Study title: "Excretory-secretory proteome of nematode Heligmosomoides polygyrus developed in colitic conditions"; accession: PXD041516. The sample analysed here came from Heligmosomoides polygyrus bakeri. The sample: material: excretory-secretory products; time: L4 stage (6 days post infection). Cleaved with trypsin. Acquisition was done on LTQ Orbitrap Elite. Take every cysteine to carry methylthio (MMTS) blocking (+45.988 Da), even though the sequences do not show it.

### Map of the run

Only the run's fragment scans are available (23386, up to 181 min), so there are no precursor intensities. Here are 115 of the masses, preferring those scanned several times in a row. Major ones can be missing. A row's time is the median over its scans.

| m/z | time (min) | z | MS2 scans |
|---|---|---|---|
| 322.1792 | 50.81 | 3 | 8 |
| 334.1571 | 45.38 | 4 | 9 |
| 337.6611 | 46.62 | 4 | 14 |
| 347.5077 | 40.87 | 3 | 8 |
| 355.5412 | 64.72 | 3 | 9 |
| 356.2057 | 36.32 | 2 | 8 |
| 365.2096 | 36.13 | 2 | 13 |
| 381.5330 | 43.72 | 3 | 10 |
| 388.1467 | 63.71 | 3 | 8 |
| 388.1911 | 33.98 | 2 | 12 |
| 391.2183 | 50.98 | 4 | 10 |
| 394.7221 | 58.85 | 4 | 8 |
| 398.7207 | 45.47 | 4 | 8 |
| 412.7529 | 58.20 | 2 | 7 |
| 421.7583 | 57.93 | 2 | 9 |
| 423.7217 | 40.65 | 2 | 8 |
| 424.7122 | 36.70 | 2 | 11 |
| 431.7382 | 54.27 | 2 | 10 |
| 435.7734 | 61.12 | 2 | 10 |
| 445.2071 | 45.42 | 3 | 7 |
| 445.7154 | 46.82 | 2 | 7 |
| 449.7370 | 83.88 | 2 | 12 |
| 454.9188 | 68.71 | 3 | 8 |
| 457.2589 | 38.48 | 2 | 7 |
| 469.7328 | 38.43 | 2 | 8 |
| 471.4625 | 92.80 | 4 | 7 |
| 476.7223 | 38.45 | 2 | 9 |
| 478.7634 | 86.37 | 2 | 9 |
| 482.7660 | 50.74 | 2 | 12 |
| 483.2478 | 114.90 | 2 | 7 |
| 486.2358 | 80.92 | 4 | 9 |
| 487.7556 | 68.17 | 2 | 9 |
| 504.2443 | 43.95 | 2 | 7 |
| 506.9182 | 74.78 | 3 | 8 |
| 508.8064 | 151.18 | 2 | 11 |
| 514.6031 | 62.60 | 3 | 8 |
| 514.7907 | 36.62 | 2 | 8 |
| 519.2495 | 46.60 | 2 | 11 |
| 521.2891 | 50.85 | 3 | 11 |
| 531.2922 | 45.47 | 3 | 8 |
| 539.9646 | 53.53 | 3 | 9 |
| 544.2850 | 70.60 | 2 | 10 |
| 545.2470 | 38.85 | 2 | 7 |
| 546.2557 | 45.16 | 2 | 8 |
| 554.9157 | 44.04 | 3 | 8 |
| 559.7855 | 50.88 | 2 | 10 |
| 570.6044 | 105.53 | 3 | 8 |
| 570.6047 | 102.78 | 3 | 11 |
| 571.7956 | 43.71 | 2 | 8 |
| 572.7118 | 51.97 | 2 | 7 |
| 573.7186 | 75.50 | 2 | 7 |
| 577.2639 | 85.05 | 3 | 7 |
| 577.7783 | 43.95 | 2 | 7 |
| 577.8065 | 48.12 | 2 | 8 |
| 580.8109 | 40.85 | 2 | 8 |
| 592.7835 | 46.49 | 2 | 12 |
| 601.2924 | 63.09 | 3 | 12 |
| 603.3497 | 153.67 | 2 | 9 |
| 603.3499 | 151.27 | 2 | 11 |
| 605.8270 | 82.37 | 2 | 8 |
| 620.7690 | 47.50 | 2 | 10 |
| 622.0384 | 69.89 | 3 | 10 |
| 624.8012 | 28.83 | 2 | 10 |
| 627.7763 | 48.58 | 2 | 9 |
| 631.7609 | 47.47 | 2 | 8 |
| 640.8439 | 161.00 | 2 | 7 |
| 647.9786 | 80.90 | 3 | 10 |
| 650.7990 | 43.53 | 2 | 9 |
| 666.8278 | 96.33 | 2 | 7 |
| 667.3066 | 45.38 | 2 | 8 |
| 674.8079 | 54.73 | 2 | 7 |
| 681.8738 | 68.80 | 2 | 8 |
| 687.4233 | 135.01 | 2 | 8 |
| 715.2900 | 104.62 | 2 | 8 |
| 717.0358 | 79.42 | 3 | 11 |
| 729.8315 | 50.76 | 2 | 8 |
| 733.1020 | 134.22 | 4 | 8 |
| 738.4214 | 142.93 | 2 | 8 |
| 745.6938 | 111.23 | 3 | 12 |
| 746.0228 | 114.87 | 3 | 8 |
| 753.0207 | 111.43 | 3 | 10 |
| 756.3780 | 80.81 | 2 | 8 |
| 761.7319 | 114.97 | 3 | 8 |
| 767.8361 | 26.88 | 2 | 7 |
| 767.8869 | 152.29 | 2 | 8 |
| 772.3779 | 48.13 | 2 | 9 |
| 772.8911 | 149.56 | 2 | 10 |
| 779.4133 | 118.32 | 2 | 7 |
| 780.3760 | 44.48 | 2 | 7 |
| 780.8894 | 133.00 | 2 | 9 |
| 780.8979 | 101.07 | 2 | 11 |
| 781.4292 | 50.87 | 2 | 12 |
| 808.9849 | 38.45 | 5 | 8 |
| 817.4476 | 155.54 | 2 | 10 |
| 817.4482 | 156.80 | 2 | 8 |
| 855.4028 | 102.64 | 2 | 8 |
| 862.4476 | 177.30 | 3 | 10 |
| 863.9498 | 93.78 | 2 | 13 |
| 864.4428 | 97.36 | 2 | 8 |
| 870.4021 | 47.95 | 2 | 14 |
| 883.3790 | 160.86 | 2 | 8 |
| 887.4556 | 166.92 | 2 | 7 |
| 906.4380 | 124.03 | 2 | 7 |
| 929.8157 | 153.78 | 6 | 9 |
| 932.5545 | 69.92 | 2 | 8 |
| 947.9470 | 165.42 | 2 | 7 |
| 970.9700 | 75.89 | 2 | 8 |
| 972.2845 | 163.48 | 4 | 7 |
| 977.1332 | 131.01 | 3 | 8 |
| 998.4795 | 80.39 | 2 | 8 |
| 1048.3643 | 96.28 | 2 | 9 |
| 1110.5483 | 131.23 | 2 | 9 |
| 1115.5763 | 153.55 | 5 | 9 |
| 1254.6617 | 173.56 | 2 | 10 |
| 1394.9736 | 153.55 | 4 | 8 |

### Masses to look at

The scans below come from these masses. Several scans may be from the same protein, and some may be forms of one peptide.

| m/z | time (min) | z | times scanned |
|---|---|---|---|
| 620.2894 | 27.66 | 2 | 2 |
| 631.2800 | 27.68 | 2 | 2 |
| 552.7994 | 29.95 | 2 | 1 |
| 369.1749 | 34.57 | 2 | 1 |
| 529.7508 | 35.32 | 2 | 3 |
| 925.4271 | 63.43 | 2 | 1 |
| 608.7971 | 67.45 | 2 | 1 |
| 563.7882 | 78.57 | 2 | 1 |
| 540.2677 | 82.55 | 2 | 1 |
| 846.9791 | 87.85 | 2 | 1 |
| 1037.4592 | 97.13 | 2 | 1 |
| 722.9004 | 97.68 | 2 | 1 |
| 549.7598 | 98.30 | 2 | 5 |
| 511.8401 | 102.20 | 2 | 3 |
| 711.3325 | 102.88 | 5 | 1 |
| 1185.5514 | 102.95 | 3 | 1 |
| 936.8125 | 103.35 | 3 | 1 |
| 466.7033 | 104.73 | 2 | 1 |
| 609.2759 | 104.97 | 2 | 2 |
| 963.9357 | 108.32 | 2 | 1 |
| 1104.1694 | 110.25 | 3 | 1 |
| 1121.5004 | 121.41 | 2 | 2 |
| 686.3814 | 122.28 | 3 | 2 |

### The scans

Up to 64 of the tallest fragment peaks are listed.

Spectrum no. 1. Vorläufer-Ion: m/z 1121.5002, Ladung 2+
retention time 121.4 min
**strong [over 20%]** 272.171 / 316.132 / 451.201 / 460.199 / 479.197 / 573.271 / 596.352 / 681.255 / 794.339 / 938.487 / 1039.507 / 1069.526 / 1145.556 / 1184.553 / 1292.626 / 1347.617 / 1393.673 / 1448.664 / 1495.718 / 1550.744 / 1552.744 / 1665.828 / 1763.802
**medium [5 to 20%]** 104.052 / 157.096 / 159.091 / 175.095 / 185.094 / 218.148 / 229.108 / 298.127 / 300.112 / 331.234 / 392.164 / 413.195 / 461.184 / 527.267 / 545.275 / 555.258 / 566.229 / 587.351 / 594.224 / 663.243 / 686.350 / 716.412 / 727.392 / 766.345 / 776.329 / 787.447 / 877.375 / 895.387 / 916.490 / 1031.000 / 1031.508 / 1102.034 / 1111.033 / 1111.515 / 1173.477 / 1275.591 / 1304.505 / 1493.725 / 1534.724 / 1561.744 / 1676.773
Ranked matches:
- SPMYSDITYDMPNMPNIPR | 99%
Ion assignments: 272.171 y2; 596.352 y5; 727.392 y6; 938.487 y8; 1069.526 y9; 1184.553 y10; 1347.617 y11; 1448.664 y12; 1561.744 y13; 1676.773 y14; 1763.802 y15; 185.094 b2; 316.132 b3; 479.197 b4; 566.229 b5; 681.255 b6; 794.339 b7; 895.387 b8; 1173.477 b10; 1304.505 b11; 461.184 b4-H2O; 663.243 b6-H2O; 776.329 b7-H2O; 877.375 b8-H2O; 157.096 a2; 451.201 a4; 766.345 a7; 392.164 internal PMY; 594.224 internal PMYSD; 104.052 M immonium

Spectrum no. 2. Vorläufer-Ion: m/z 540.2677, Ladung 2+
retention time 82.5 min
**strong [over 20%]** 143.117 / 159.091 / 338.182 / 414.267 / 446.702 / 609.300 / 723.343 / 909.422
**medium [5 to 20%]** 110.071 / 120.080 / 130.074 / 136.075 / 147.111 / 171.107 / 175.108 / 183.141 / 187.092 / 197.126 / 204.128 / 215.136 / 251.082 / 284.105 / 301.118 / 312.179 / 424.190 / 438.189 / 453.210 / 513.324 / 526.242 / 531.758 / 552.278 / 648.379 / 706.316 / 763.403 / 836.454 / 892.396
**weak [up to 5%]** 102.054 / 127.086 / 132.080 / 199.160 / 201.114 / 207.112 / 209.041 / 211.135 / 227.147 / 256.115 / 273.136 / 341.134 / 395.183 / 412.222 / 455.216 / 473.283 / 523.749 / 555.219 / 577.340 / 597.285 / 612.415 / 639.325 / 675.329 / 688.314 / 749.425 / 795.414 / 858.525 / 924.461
Ranked matches:
- GIWNGVDYR | 99%
Ion assignments: 338.182 y2; 453.210 y3; 552.278 y4; 609.300 y5; 723.343 y6; 909.422 y7; 455.216 y7++; 706.316 y6-NH3; 892.396 y7-NH3; 446.702 y7-NH3++; 143.117 a2; 531.758 precursor-NH3++; 136.075 Y immonium; 159.091 W immonium

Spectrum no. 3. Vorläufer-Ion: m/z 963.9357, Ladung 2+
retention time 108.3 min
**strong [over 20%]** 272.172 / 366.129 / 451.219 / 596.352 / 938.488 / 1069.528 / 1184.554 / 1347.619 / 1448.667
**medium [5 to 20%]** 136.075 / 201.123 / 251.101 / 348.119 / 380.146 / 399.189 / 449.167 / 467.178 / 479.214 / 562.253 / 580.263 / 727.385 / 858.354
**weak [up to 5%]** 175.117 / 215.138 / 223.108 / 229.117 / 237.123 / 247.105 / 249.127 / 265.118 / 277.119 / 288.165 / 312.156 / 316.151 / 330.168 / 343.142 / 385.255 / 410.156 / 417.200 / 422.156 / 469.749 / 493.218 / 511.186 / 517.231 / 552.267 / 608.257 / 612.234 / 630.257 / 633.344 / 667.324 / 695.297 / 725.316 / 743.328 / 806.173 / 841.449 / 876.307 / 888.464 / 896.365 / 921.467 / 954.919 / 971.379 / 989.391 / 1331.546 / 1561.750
Compared with scan 1, this peptide measures about 315.13 Da lighter. The peaks in common include scan 1's y2, y5, y8, y9, y10, y11, y12 and y13. Moved by the same mass: that scan's b5 to 251.101 (b2 here), b6 to 366.129 (b3 here), b7 to 479.214 (b4 here), b8 to 580.263 (b5 here), b10 to 858.354 (b7 here).
Ranked matches:
- YSDITYDMPNMPNIPR | 99%
Ion assignments: 175.117 y1; 272.172 y2; 385.255 y3; 596.352 y5; 938.488 y8; 469.749 y8++; 1069.528 y9; 1184.554 y10; 1347.619 y11; 1448.667 y12; 1561.750 y13; 251.101 b2; 366.129 b3; 479.214 b4; 580.263 b5; 743.328 b6; 858.354 b7; 989.391 b8; 921.467 y8-NH3; 348.119 b3-H2O; 562.253 b5-H2O; 725.316 b6-H2O; 971.379 b8-H2O; 223.108 a2; 451.219 a4; 552.267 a5; 201.123 internal DI-CO; 215.138 internal IT; 229.117 internal DI; 237.123 internal TY-CO; 247.105 internal TY-H2O; 265.118 internal TY; 312.156 internal DIT-H2O; 316.151 internal SDI; 330.168 internal DIT; 343.142 internal MPN; 380.146 internal TYD; 417.200 internal SDIT; 511.186 internal TYDM; 667.324 internal PNMPNI; 136.075 Y immonium

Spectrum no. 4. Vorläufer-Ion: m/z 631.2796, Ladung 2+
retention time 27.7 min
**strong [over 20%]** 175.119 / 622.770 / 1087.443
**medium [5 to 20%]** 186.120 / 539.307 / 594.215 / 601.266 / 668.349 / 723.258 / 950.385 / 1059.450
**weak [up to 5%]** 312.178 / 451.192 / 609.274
Ranked matches:
- NVNEDEVQHR with a sodium ion in place of a proton (+21.982 Da) (unlocalised) | 40%
- something else | 60%
Ion assignments: 175.119 y1; 312.178 y2; 539.307 y4; 668.349 y5; 594.215 b5; 723.258 b6; 950.385 b8; 1087.443 b9; 1059.450 a9; 622.770 precursor-NH3++

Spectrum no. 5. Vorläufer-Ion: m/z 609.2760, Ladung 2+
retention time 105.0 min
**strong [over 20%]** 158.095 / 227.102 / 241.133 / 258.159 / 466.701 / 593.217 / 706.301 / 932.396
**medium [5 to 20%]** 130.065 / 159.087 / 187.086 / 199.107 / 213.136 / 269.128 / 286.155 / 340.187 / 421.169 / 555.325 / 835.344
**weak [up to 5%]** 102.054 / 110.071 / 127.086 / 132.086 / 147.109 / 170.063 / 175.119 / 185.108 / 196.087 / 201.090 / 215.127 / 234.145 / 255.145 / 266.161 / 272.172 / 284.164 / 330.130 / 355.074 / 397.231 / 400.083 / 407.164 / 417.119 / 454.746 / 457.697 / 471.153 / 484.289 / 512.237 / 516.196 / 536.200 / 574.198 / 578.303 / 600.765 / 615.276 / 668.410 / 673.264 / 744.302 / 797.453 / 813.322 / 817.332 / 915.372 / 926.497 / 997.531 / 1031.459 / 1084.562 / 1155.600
Ranked matches:
- WVPELGDCPR | 99%
Ion assignments: 175.119 y1; 272.172 y2; 421.169 y3; 536.200 y4; 593.217 y5; 706.301 y6; 835.344 y7; 932.396 y8; 466.701 y8++; 1031.459 y9; 286.155 b2; 255.145 y2-NH3; 817.332 y7-H2O; 915.372 y8-NH3; 457.697 y8-H2O++; 258.159 a2; 600.765 precursor-NH3++; 199.107 internal PE-CO; 227.102 internal PE; 340.187 internal PEL; 512.237 internal PELGD; 102.054 E immonium

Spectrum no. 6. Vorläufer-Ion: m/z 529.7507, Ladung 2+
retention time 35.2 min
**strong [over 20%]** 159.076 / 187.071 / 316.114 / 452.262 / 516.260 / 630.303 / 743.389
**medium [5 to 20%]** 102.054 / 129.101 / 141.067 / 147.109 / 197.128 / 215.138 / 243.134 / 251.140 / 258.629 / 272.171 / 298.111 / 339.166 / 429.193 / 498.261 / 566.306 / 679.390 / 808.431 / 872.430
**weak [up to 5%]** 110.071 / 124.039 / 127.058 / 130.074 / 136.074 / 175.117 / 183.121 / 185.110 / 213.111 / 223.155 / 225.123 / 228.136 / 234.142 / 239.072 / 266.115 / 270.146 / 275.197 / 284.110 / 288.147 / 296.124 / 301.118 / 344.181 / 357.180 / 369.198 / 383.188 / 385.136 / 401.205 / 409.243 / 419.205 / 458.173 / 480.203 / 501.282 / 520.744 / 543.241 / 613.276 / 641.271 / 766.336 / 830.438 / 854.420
Ranked matches:
- GEELNPM(ox)PR | 99%
Ion assignments: 175.117 y1; 272.171 y2; 419.205 y3; 516.260 y4; 630.303 y5; 743.389 y6; 872.430 y7; 187.071 b2; 316.114 b3; 429.193 b4; 543.241 b5; 452.262 y4-CH4SO; 566.306 y5-CH4SO; 613.276 y5-NH3; 679.390 y6-CH4SO; 808.431 y7-CH4SO; 854.420 y7-H2O; 159.076 a2; 401.205 a4; 520.744 precursor-H2O++; 215.138 internal EL-CO; 225.123 internal EL-H2O; 228.136 internal LN; 243.134 internal EL; 339.166 internal ELN-H2O; 357.180 internal ELN; 102.054 E immonium

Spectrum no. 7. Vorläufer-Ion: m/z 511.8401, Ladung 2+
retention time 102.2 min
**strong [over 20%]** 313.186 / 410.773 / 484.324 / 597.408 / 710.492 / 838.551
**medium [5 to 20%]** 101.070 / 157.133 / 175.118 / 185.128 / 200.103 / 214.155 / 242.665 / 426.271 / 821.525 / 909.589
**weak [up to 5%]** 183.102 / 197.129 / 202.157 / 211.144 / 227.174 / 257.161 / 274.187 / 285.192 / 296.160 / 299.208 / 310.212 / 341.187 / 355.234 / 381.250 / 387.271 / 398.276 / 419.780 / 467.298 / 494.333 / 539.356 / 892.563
Ranked matches:
- LAQLIPIVR | 99%
Ion assignments: 175.118 y1; 274.187 y2; 387.271 y3; 484.324 y4; 242.665 y4++; 597.408 y5; 299.208 y5++; 710.492 y6; 838.551 y7; 419.780 y7++; 909.589 y8; 185.128 b2; 313.186 b3; 426.271 b4; 539.356 b5; 257.161 y2-NH3; 467.298 y4-NH3; 821.525 y7-NH3; 892.563 y8-NH3; 296.160 b3-NH3; 157.133 a2; 285.192 a3; 398.276 a4; 200.103 internal AQ; 211.144 internal IP; 227.174 internal LI; 310.212 internal PIV; 355.234 internal QLI; 101.070 Q immonium

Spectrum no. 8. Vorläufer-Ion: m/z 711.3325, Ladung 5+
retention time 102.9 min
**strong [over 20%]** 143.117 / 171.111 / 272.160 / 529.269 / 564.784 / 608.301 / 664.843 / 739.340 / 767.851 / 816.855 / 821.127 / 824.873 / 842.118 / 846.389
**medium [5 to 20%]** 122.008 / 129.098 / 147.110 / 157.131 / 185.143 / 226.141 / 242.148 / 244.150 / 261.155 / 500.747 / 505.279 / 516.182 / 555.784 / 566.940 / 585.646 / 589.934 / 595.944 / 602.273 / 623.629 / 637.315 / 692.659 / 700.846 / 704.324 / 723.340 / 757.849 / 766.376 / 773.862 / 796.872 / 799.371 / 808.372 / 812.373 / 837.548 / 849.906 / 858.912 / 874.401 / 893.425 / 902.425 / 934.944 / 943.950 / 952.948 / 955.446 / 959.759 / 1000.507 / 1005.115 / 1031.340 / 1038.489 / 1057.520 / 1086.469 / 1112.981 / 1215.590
Ranked matches:
- GLTPGLHGFHVHQYGDSTNGCISAGPHFNPFNK | 99%
Ion assignments: 147.110 y1; 261.155 y2; 505.279 y4; 766.376 y6; 1000.507 y8; 500.747 y8++; 1057.520 y9; 529.269 y9++; 564.784 y10++; 1215.590 y11; 608.301 y11++; 664.843 y12++; 739.340 y13++; 767.851 y14++; 824.873 y15++; 1086.469 y20++; 959.759 y26+++; 171.111 b2; 272.160 b3; 858.912 b16++; 902.425 b17++; 952.948 b18++; 1038.489 b20++; 692.659 b20+++; 1112.981 b21++; 849.906 b16-H2O++; 893.425 b17-H2O++; 943.950 b18-H2O++; 143.117 a2

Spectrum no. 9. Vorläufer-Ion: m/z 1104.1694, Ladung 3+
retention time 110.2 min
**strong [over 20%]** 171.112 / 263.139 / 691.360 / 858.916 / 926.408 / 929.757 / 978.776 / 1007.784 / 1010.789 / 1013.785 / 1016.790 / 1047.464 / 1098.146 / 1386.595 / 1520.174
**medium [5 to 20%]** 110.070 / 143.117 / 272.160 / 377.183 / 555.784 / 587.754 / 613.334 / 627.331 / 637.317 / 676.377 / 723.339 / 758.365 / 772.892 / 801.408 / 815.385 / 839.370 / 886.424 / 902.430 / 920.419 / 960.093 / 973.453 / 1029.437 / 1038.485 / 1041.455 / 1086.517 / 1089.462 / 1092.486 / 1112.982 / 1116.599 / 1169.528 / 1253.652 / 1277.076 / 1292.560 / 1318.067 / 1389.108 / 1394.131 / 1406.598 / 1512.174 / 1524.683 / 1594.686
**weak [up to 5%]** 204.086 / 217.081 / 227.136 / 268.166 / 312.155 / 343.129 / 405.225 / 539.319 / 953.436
Compared with scan 8, this peptide measures about 242.14 Da lighter. Shared peaks include that scan's b2, b3, b16++, b17++, b20++ and b21++. Shifted by that mass: scan 8's y4 to 263.139 (y2 here), y8 to 758.365 (y6 here), y9 to 815.385 (y7 here), y11 to 973.453 (y9 here).
Ranked matches:
- GLTPGLHGFHVHQYGDSTNGCISAGPHFNPF | 99%
Ion assignments: 263.139 y2; 377.183 y3; 758.365 y6; 815.385 y7; 886.424 y8; 973.453 y9; 1292.560 y12; 1406.598 y13; 1594.686 y15; 1029.437 y19++; 1318.067 y24++; 1386.595 y25++; 1520.174 y28++; 1013.785 y28+++; 1047.464 y29+++; 171.112 b2; 272.160 b3; 539.319 b6; 676.377 b7; 1116.599 b11; 1253.652 b12; 627.331 b12++; 691.360 b13++; 772.892 b14++; 801.408 b15++; 858.916 b16++; 902.430 b17++; 1038.485 b20++; 1112.982 b21++; 1169.528 b22++; 1277.076 b25++; 1394.131 b27++; 1524.683 b29++; 143.117 a2; 268.166 internal PGL; 405.225 internal PGLH; 110.070 H immonium

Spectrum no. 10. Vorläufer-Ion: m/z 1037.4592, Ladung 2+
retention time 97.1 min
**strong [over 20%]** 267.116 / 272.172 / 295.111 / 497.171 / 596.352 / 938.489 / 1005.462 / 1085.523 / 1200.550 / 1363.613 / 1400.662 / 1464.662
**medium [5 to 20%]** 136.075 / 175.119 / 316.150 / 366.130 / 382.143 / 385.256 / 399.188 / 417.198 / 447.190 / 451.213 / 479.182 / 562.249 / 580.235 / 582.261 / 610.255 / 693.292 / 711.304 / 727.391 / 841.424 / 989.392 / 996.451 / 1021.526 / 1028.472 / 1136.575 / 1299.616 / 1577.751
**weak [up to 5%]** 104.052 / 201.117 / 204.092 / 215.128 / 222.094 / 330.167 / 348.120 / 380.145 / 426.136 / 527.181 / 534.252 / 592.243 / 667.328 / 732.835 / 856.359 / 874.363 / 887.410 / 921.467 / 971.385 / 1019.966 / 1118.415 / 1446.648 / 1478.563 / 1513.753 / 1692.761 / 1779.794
Relative to scan 3, the neutral mass is about 147.05 Da heavier. The peaks in common include scan 3's y1, y2, y3, y5 and y8.
Ranked matches:
- MYSDITYDM(ox)PNMPNIPR | 99%
Ion assignments: 175.119 y1; 272.172 y2; 385.256 y3; 596.352 y5; 727.391 y6; 938.489 y8; 1085.523 y9; 1200.550 y10; 1363.613 y11; 1464.662 y12; 732.835 y12++; 1577.751 y13; 1692.761 y14; 1779.794 y15; 295.111 b2; 382.143 b3; 497.171 b4; 610.255 b5; 711.304 b6; 874.363 b7; 989.392 b8; 1478.563 b12; 921.467 y8-NH3; 1021.526 y9-CH4SO; 1299.616 y11-CH4SO; 1400.662 y12-CH4SO; 1446.648 y12-H2O; 1513.753 y13-CH4SO; 592.243 b5-H2O; 693.292 b6-H2O; 856.359 b7-H2O; 971.385 b8-H2O; 1118.415 b9-H2O; 267.116 a2; 582.261 a5; 1005.462 precursor-CH4SO++; 316.150 internal SDI; 330.167 internal DIT; 348.120 internal YSD-H2O; 366.130 internal YSD; 380.145 internal TYD; 417.198 internal SDIT; 426.136 internal YDM(ox); 527.181 internal TYDM(ox); 104.052 M immonium; 136.075 Y immonium

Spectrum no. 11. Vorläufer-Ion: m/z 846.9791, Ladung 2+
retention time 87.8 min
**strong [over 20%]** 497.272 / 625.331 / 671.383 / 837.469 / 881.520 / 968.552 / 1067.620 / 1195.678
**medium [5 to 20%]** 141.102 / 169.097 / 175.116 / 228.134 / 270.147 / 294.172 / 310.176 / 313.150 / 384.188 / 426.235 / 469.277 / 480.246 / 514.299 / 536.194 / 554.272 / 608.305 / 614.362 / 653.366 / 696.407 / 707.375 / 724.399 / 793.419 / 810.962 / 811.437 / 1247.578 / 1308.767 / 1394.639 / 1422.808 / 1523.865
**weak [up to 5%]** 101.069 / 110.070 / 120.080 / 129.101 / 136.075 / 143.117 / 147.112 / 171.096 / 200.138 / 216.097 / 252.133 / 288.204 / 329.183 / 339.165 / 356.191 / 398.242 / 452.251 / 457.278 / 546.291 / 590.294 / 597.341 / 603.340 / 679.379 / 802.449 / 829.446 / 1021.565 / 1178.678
Ranked matches:
- APTNLQVSPIGPTQIR isolated at M+1 | 99%
Ion assignments: 288.204 y2; 614.362 y5; 671.383 y6; 881.520 y8; 968.552 y9; 1067.620 y10; 1195.678 y11; 1308.767 y12; 1422.808 y13; 1523.865 y14; 810.962 y15++; 169.097 b2; 270.147 b3; 384.188 b4; 497.272 b5; 625.331 b6; 724.399 b7; 811.437 b8; 1021.565 b10; 597.341 y5-NH3; 653.366 y6-H2O; 802.449 y15-NH3++; 252.133 b3-H2O; 480.246 b5-NH3; 608.305 b6-NH3; 707.375 b7-NH3; 793.419 b8-H2O; 141.102 a2; 356.191 a4; 469.277 a5; 696.407 a7; 837.469 precursor-H2O++; 200.138 internal NL-CO; 216.097 internal TN; 228.134 internal NL; 313.150 internal PTN; 329.183 internal TNL; 426.235 internal PTNL

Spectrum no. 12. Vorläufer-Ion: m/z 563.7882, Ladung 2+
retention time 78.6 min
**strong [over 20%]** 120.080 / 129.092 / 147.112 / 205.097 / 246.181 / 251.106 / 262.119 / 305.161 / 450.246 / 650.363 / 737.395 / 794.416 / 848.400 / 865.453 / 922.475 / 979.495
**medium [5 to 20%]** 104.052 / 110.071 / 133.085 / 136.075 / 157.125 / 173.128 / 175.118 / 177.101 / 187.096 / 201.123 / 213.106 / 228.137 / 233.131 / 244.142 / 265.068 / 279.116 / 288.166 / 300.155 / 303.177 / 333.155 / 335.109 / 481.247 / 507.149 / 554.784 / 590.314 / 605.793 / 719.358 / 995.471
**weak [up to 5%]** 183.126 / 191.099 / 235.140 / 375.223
Ranked matches:
- FGGAGSSLFQR | 99%
Ion assignments: 175.118 y1; 303.177 y2; 450.246 y3; 650.363 y5; 737.395 y6; 794.416 y7; 865.453 y8; 922.475 y9; 979.495 y10; 205.097 b2; 262.119 b3; 333.155 b4; 481.247 y10-H2O++; 177.101 a2; 305.161 a4; 554.784 precursor-H2O++; 173.128 internal SL-CO; 201.123 internal SL; 120.080 F immonium

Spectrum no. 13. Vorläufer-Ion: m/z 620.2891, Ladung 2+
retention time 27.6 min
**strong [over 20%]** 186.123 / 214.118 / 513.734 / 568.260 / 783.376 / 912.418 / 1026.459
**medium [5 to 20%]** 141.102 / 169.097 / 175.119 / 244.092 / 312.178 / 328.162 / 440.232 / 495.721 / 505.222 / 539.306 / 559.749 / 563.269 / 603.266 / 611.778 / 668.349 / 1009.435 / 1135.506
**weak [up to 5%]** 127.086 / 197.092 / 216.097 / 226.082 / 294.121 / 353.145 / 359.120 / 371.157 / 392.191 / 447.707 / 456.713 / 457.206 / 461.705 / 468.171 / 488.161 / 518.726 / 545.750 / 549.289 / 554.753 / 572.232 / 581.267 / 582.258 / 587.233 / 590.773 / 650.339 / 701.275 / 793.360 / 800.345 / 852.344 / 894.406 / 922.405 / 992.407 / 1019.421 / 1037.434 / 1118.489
Ranked matches:
- NVNEDEVQHR | 99%
Ion assignments: 175.119 y1; 312.178 y2; 440.232 y3; 539.306 y4; 668.349 y5; 783.376 y6; 392.191 y6++; 912.418 y7; 456.713 y7++; 1026.459 y8; 513.734 y8++; 563.269 y9++; 214.118 b2; 328.162 b3; 457.206 b4; 572.232 b5; 701.275 b6; 800.345 b7; 650.339 y5-H2O; 894.406 y7-H2O; 447.707 y7-H2O++; 1009.435 y8-NH3; 505.222 y8-NH3++; 554.753 y9-NH3++; 197.092 b2-NH3; 186.123 a2; 611.778 precursor-NH3++; 216.097 internal NE-CO; 226.082 internal NE-H2O; 244.092 internal NE; 359.120 internal NED; 488.161 internal NEDE

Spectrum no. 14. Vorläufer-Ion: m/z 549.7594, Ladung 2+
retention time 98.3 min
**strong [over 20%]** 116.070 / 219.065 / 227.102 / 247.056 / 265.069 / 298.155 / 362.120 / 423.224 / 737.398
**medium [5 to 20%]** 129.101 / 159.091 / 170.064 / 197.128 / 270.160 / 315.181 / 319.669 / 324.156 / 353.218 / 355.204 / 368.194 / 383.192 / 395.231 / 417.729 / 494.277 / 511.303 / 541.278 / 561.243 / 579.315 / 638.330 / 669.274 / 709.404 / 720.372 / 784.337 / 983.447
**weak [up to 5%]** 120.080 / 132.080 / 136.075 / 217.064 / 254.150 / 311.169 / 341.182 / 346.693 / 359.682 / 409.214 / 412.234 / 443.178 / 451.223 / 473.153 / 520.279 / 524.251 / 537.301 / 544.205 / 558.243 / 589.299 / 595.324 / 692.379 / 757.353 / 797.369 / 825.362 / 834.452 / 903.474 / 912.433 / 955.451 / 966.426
Ranked matches:
- WKPEPVPCP | 99%
Ion assignments: 116.070 y1; 265.069 y2; 362.120 y3; 558.243 y5; 784.337 y7; 912.433 y8; 315.181 b2; 412.234 b3; 541.278 b4; 638.330 b5; 319.669 b5++; 737.398 b6; 834.452 b7; 417.729 b7++; 983.447 b8; 247.056 y2-H2O; 443.178 y4-H2O; 669.274 y6-H2O; 298.155 b2-NH3; 524.251 b4-NH3; 720.372 b6-NH3; 409.214 b7-NH3++; 966.426 b8-NH3; 709.404 a6; 955.451 a8; 197.128 internal PV; 227.102 internal PE; 324.156 internal PEP; 423.224 internal PEPV; 520.279 internal PEPVP; 159.091 W immonium

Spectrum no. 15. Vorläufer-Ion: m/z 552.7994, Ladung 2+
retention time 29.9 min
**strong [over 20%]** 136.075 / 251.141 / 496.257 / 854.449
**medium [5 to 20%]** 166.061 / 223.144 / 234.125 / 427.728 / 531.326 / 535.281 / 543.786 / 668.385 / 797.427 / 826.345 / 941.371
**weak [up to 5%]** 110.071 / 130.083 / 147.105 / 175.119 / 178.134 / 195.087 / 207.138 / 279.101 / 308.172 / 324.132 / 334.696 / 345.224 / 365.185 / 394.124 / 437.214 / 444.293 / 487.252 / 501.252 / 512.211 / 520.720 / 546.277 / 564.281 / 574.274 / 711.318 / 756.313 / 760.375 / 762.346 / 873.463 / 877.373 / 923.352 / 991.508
Ranked matches:
- IHGEHSVIGR | 99%
Ion assignments: 175.119 y1; 345.224 y3; 444.293 y4; 531.326 y5; 668.385 y6; 334.696 y6++; 797.427 y7; 854.449 y8; 427.728 y8++; 991.508 y9; 496.257 y9++; 308.172 b3; 437.214 b4; 574.274 b5; 760.375 b7; 873.463 b8; 487.252 y9-H2O++; 546.277 a5; 195.087 internal HG; 324.132 internal HGE; 110.071 H immonium
Likely interfering peptide: YDDM(ox)AQSMK [z=2] - 365.185 y3; 394.124 b3; 564.281 y5; 711.318 y6; 826.345 y7; 941.371 y8

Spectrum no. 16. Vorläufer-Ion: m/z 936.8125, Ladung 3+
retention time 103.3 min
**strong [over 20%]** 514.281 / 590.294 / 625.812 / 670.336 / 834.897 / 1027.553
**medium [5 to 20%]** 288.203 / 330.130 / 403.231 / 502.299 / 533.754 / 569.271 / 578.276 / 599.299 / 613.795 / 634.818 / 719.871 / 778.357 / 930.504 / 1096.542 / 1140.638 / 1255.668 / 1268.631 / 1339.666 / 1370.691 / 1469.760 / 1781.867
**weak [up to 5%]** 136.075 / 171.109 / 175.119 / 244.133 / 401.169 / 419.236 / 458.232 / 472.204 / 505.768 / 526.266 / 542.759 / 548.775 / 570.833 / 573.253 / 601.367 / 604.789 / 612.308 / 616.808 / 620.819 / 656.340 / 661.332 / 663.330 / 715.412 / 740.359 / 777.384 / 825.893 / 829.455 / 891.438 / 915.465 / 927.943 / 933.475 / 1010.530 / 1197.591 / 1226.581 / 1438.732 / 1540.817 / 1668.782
Ranked matches:
- IPAHPSQTTYTAAVDDLPTNNVVDLR | 99%
Ion assignments: 175.119 y1; 288.203 y2; 403.231 y3; 502.299 y4; 601.367 y5; 715.412 y6; 829.455 y7; 930.504 y8; 1027.553 y9; 514.281 y9++; 1140.638 y10; 1255.668 y11; 1370.691 y12; 1469.760 y13; 419.236 b4; 933.475 b9; 1096.542 b10; 548.775 b10++; 1197.591 b11; 599.299 b11++; 1268.631 b12; 634.818 b12++; 1339.666 b13; 670.336 b13++; 1438.732 b14; 719.871 b14++; 777.384 b15++; 1668.782 b16; 834.897 b16++; 1781.867 b17; 891.438 b17++; 1010.530 y9-NH3; 505.768 y9-NH3++; 915.465 b9-H2O; 590.294 b11-H2O++; 625.812 b12-H2O++; 661.332 b13-H2O++; 825.893 b16-H2O++; 330.130 internal VDD; 401.169 internal AVDD; 526.266 internal PTNNV; 136.075 Y immonium

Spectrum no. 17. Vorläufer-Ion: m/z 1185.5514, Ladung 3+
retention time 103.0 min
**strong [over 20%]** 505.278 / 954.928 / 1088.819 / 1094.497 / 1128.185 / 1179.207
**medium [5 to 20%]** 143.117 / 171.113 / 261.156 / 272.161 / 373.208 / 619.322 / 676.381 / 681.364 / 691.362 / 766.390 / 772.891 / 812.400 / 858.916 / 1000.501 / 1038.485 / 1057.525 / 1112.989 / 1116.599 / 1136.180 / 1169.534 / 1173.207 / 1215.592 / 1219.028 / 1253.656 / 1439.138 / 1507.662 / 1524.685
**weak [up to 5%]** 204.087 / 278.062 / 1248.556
Ranked matches:
- GLTPGLHGFHVHQYGDSTNGCISAGPHFNPFNK isolated at M+2 | 99%
Ion assignments: 261.156 y2; 505.278 y4; 619.322 y5; 766.390 y6; 1000.501 y8; 1057.525 y9; 1215.592 y11; 1219.028 y22++; 1439.138 y26++; 1507.662 y27++; 1094.497 y30+++; 1128.185 y31+++; 171.113 b2; 272.161 b3; 676.381 b7; 1116.599 b11; 1253.656 b12; 691.362 b13++; 772.891 b14++; 858.916 b16++; 1038.485 b20++; 1112.989 b21++; 1169.534 b22++; 1248.556 b24++; 1524.685 b29++; 143.117 a2; 1179.207 precursor-NH3+++

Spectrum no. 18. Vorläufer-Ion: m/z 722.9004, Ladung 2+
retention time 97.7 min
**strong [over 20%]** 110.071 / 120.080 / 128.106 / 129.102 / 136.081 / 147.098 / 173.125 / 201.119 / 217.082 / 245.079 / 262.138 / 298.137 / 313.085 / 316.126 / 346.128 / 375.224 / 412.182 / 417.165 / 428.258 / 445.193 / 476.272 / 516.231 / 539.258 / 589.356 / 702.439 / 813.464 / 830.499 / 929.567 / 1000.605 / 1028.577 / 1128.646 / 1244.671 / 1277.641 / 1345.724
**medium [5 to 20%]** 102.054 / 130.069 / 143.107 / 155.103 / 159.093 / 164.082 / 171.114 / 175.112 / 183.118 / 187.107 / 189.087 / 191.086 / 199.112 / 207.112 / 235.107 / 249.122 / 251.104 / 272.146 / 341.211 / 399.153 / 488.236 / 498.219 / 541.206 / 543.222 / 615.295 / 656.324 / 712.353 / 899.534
Ranked matches:
- VTDEAVQILTIDK | 99%
Ion assignments: 262.138 y2; 375.224 y3; 476.272 y4; 589.356 y5; 702.439 y6; 830.499 y7; 929.567 y8; 1000.605 y9; 1244.671 y11; 1345.724 y12; 445.193 b4; 516.231 b5; 615.295 b6; 129.102 y1-H2O; 813.464 y7-NH3; 298.137 b3-H2O; 498.219 b5-H2O; 488.236 a5; 171.114 internal AV; 189.087 internal TD-CO; 217.082 internal TD; 417.165 internal TDEA; 102.054 E immonium

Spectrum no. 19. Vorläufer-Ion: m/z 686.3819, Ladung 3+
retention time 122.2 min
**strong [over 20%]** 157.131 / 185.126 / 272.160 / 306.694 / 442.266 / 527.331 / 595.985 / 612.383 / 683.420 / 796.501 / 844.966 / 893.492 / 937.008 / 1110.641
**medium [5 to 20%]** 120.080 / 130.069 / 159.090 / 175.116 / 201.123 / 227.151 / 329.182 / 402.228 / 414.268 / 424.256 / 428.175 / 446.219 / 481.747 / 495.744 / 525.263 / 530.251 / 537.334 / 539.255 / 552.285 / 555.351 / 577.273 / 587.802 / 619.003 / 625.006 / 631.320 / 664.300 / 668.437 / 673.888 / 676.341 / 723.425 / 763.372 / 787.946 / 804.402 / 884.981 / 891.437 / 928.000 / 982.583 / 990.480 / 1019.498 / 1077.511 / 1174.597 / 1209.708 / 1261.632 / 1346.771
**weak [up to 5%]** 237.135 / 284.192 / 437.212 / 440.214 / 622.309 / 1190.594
Ranked matches:
- ALSPNEVHVQWLAPLVQR | 99%
Ion assignments: 175.116 y1; 612.383 y5; 306.694 y5++; 683.420 y6; 796.501 y7; 982.583 y8; 1110.641 y9; 1209.708 y10; 1346.771 y11; 673.888 y11++; 723.425 y12++; 787.946 y13++; 844.966 y14++; 893.492 y15++; 937.008 y16++; 625.006 y16+++; 185.126 b2; 272.160 b3; 1261.632 b11; 631.320 b11++; 884.981 y15-NH3++; 928.000 y16-H2O++; 622.309 b11-H2O++; 157.131 a2; 201.123 internal LS; 237.135 internal VH; 428.175 internal SPNE; 440.214 internal PNEV; 577.273 internal PNEVH; 676.341 internal PNEVHV; 159.090 W immonium

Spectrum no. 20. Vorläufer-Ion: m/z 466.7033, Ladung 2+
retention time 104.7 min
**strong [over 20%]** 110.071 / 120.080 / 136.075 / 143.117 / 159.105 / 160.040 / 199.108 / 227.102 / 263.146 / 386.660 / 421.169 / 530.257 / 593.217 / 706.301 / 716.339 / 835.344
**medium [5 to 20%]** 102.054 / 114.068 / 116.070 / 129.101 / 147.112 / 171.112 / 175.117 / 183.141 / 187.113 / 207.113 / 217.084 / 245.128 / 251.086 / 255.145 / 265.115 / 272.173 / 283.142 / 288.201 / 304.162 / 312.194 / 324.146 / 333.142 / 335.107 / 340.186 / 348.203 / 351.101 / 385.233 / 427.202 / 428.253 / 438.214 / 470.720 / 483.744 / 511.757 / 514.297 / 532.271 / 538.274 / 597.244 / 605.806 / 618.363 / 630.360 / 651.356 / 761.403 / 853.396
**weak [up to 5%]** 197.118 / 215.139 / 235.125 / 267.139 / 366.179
Against scan 5, the neutral mass is about 285.15 Da lighter. The peaks in common include scan 5's y1, y2, y3, y5, y6 and y7.
Ranked matches:
- PELGDCPR | 99%
Ion assignments: 175.117 y1; 272.173 y2; 421.169 y3; 593.217 y5; 706.301 y6; 835.344 y7; 227.102 b2; 340.186 b3; 255.145 y2-NH3; 199.108 a2; 312.194 a3; 102.054 E immonium

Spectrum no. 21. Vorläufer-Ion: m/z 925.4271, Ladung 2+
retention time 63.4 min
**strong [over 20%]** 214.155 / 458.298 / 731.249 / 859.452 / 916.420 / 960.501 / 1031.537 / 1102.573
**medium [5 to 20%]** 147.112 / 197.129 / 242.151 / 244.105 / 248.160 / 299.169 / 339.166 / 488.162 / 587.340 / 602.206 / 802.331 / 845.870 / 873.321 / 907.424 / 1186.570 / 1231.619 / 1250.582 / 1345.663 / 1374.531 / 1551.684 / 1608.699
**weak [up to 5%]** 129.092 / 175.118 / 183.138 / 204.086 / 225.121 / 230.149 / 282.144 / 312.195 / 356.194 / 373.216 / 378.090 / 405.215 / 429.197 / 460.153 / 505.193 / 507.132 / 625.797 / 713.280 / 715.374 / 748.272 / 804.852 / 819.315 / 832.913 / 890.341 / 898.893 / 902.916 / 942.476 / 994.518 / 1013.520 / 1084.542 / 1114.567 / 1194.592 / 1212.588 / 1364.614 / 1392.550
Ranked matches:
- QLGGCNEAATGSQEPITK | 99%
Ion assignments: 147.112 y1; 248.160 y2; 458.298 y4; 587.340 y5; 859.452 y8; 960.501 y9; 1031.537 y10; 1102.573 y11; 1231.619 y12; 1345.663 y13; 1551.684 y15; 1608.699 y16; 804.852 y16++; 242.151 b2; 299.169 b3; 356.194 b4; 505.193 b5; 748.272 b7; 819.315 b8; 890.341 b9; 1392.550 b14; 230.149 y2-H2O; 1013.520 y10-H2O; 225.121 b2-NH3; 282.144 b3-NH3; 339.166 b4-NH3; 488.162 b5-NH3; 602.206 b6-NH3; 731.249 b7-NH3; 873.321 b9-NH3; 1374.531 b14-H2O; 214.155 a2; 916.420 precursor-H2O++; 378.090 internal GGCN

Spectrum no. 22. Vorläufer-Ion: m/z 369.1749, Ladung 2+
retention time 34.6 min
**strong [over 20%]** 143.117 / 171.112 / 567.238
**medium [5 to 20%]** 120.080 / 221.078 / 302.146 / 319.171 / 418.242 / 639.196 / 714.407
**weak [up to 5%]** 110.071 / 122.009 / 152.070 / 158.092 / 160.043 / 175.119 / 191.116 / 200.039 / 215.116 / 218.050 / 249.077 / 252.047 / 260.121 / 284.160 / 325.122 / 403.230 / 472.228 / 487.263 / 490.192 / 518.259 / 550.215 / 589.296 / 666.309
Ranked matches:
- AVCVSGR | 99%
Ion assignments: 175.119 y1; 319.171 y3; 418.242 y4; 567.238 y5; 666.309 y6; 171.112 b2; 158.092 y1-NH3; 215.116 y2-NH3; 302.146 y3-NH3; 550.215 y5-NH3; 143.117 a2

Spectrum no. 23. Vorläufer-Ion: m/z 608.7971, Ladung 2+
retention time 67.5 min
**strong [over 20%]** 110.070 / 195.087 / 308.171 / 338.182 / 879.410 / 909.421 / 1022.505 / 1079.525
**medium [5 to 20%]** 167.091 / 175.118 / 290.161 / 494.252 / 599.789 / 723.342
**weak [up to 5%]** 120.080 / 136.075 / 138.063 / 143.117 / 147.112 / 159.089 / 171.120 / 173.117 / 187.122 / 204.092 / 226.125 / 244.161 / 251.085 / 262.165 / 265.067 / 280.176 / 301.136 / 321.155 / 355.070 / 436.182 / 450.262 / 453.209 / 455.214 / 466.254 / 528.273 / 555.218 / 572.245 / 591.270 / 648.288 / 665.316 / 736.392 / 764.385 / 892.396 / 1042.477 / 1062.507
Relative to scan 2, the neutral mass is about 137.06 Da heavier. Shared peaks include scan 2's y2, y3, y6, y7 and y7++.
Ranked matches:
- HGIWNGVDYR | 99%
Ion assignments: 175.118 y1; 338.182 y2; 453.209 y3; 723.342 y6; 909.421 y7; 455.214 y7++; 1022.505 y8; 1079.525 y9; 195.087 b2; 308.171 b3; 494.252 b4; 665.316 b6; 764.385 b7; 879.410 b8; 1042.477 b9; 321.155 y2-NH3; 436.182 y3-NH3; 892.396 y7-NH3; 1062.507 y9-NH3; 290.161 b3-H2O; 591.270 b5-NH3; 648.288 b6-NH3; 167.091 a2; 280.176 a3; 466.254 a4; 736.392 a7; 599.789 precursor-H2O++; 110.070 H immonium; 136.075 Y immonium; 159.089 W immonium

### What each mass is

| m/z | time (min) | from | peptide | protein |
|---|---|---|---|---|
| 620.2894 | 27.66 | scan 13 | NVNEDEVQHR | php-1 |
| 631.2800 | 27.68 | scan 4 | NVNEDEVQHR, carrying a sodium ion in place of a proton (+21.982 Da) at an undetermined site (only a guess) | php-1, if the peptide is right |
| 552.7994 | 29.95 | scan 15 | IHGEHSVIGR | Superoxide dismutase [Cu-Zn] (A0A183F2J9) |
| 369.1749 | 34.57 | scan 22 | AVCVSGR | php-1 |
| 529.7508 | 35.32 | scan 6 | GEELNPM(ox)PR | php-1 |
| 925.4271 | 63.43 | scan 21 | QLGGCNEAATGSQEPITK | Fibronectin type III domain protein (A0A183FLC4) |
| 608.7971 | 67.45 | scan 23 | HGIWNGVDYR | php-1 |
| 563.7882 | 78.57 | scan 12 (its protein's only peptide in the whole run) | FGGAGSSLFQR | ERAP1_C domain-containing protein (A0A183GNG0) (rests on one peptide) |
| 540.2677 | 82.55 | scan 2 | GIWNGVDYR | php-1 |
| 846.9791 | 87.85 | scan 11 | APTNLQVSPIGPTQIR isolated at M+1 | Fibronectin type III domain protein (A0A183FLC4) |
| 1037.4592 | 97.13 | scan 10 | MYSDITYDM(ox)PNMPNIPR | php-1 |
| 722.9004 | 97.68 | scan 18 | VTDEAVQILTIDK | Fibronectin type III domain protein (A0A183FLC4) |
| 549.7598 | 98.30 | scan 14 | WKPEPVPCP | php-1 |
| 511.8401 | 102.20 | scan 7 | LAQLIPIVR | php-1 |
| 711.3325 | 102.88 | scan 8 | GLTPGLHGFHVHQYGDSTNGCISAGPHFNPFNK | Superoxide dismutase [Cu-Zn] (A0A183F2J9) |
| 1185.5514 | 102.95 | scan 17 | GLTPGLHGFHVHQYGDSTNGCISAGPHFNPFNK isolated at M+2 | Superoxide dismutase [Cu-Zn] (A0A183F2J9) |
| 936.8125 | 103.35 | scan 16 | IPAHPSQTTYTAAVDDLPTNNVVDLR | Fibronectin type III domain protein (A0A183FLC4) |
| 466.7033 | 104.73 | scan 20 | PELGDCPR | php-1 |
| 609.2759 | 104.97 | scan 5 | WVPELGDCPR | php-1 |
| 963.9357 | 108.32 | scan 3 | YSDITYDMPNMPNIPR | php-1 |
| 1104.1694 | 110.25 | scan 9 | GLTPGLHGFHVHQYGDSTNGCISAGPHFNPF | Superoxide dismutase [Cu-Zn] (A0A183F2J9) |
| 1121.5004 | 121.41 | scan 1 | SPMYSDITYDMPNMPNIPR | php-1 |
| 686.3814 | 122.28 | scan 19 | ALSPNEVHVQWLAPLVQR | Fibronectin type III domain protein (A0A183FLC4) |

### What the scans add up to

- Scans 1, 2, 3, 5, 6, 7, 10, 13, 14, 20, 22 and 23: 12 peptides of PHA domain (php-1, G3C8V5). These scans cover residues 98-116, 120-129, 150-166, 188-215 and 244-252 of its 252 residues. Scan 4 may belong here too.
- Scans 8, 9, 15 and 17: 3 peptides of Superoxide dismutase [Cu-Zn] (HPBE_LOCUS362, A0A183F2J9). These scans cover residues 38-70 and 107-116 of its 160 residues.
- Scans 11, 16, 18, 19 and 21: 5 peptides of Fibronectin type III domain protein (A0A183FLC4). These scans cover residues 1131-1146, 1537-1549, 1686-1711, 1850-1867 and 2968-2985 of its 3819 residues.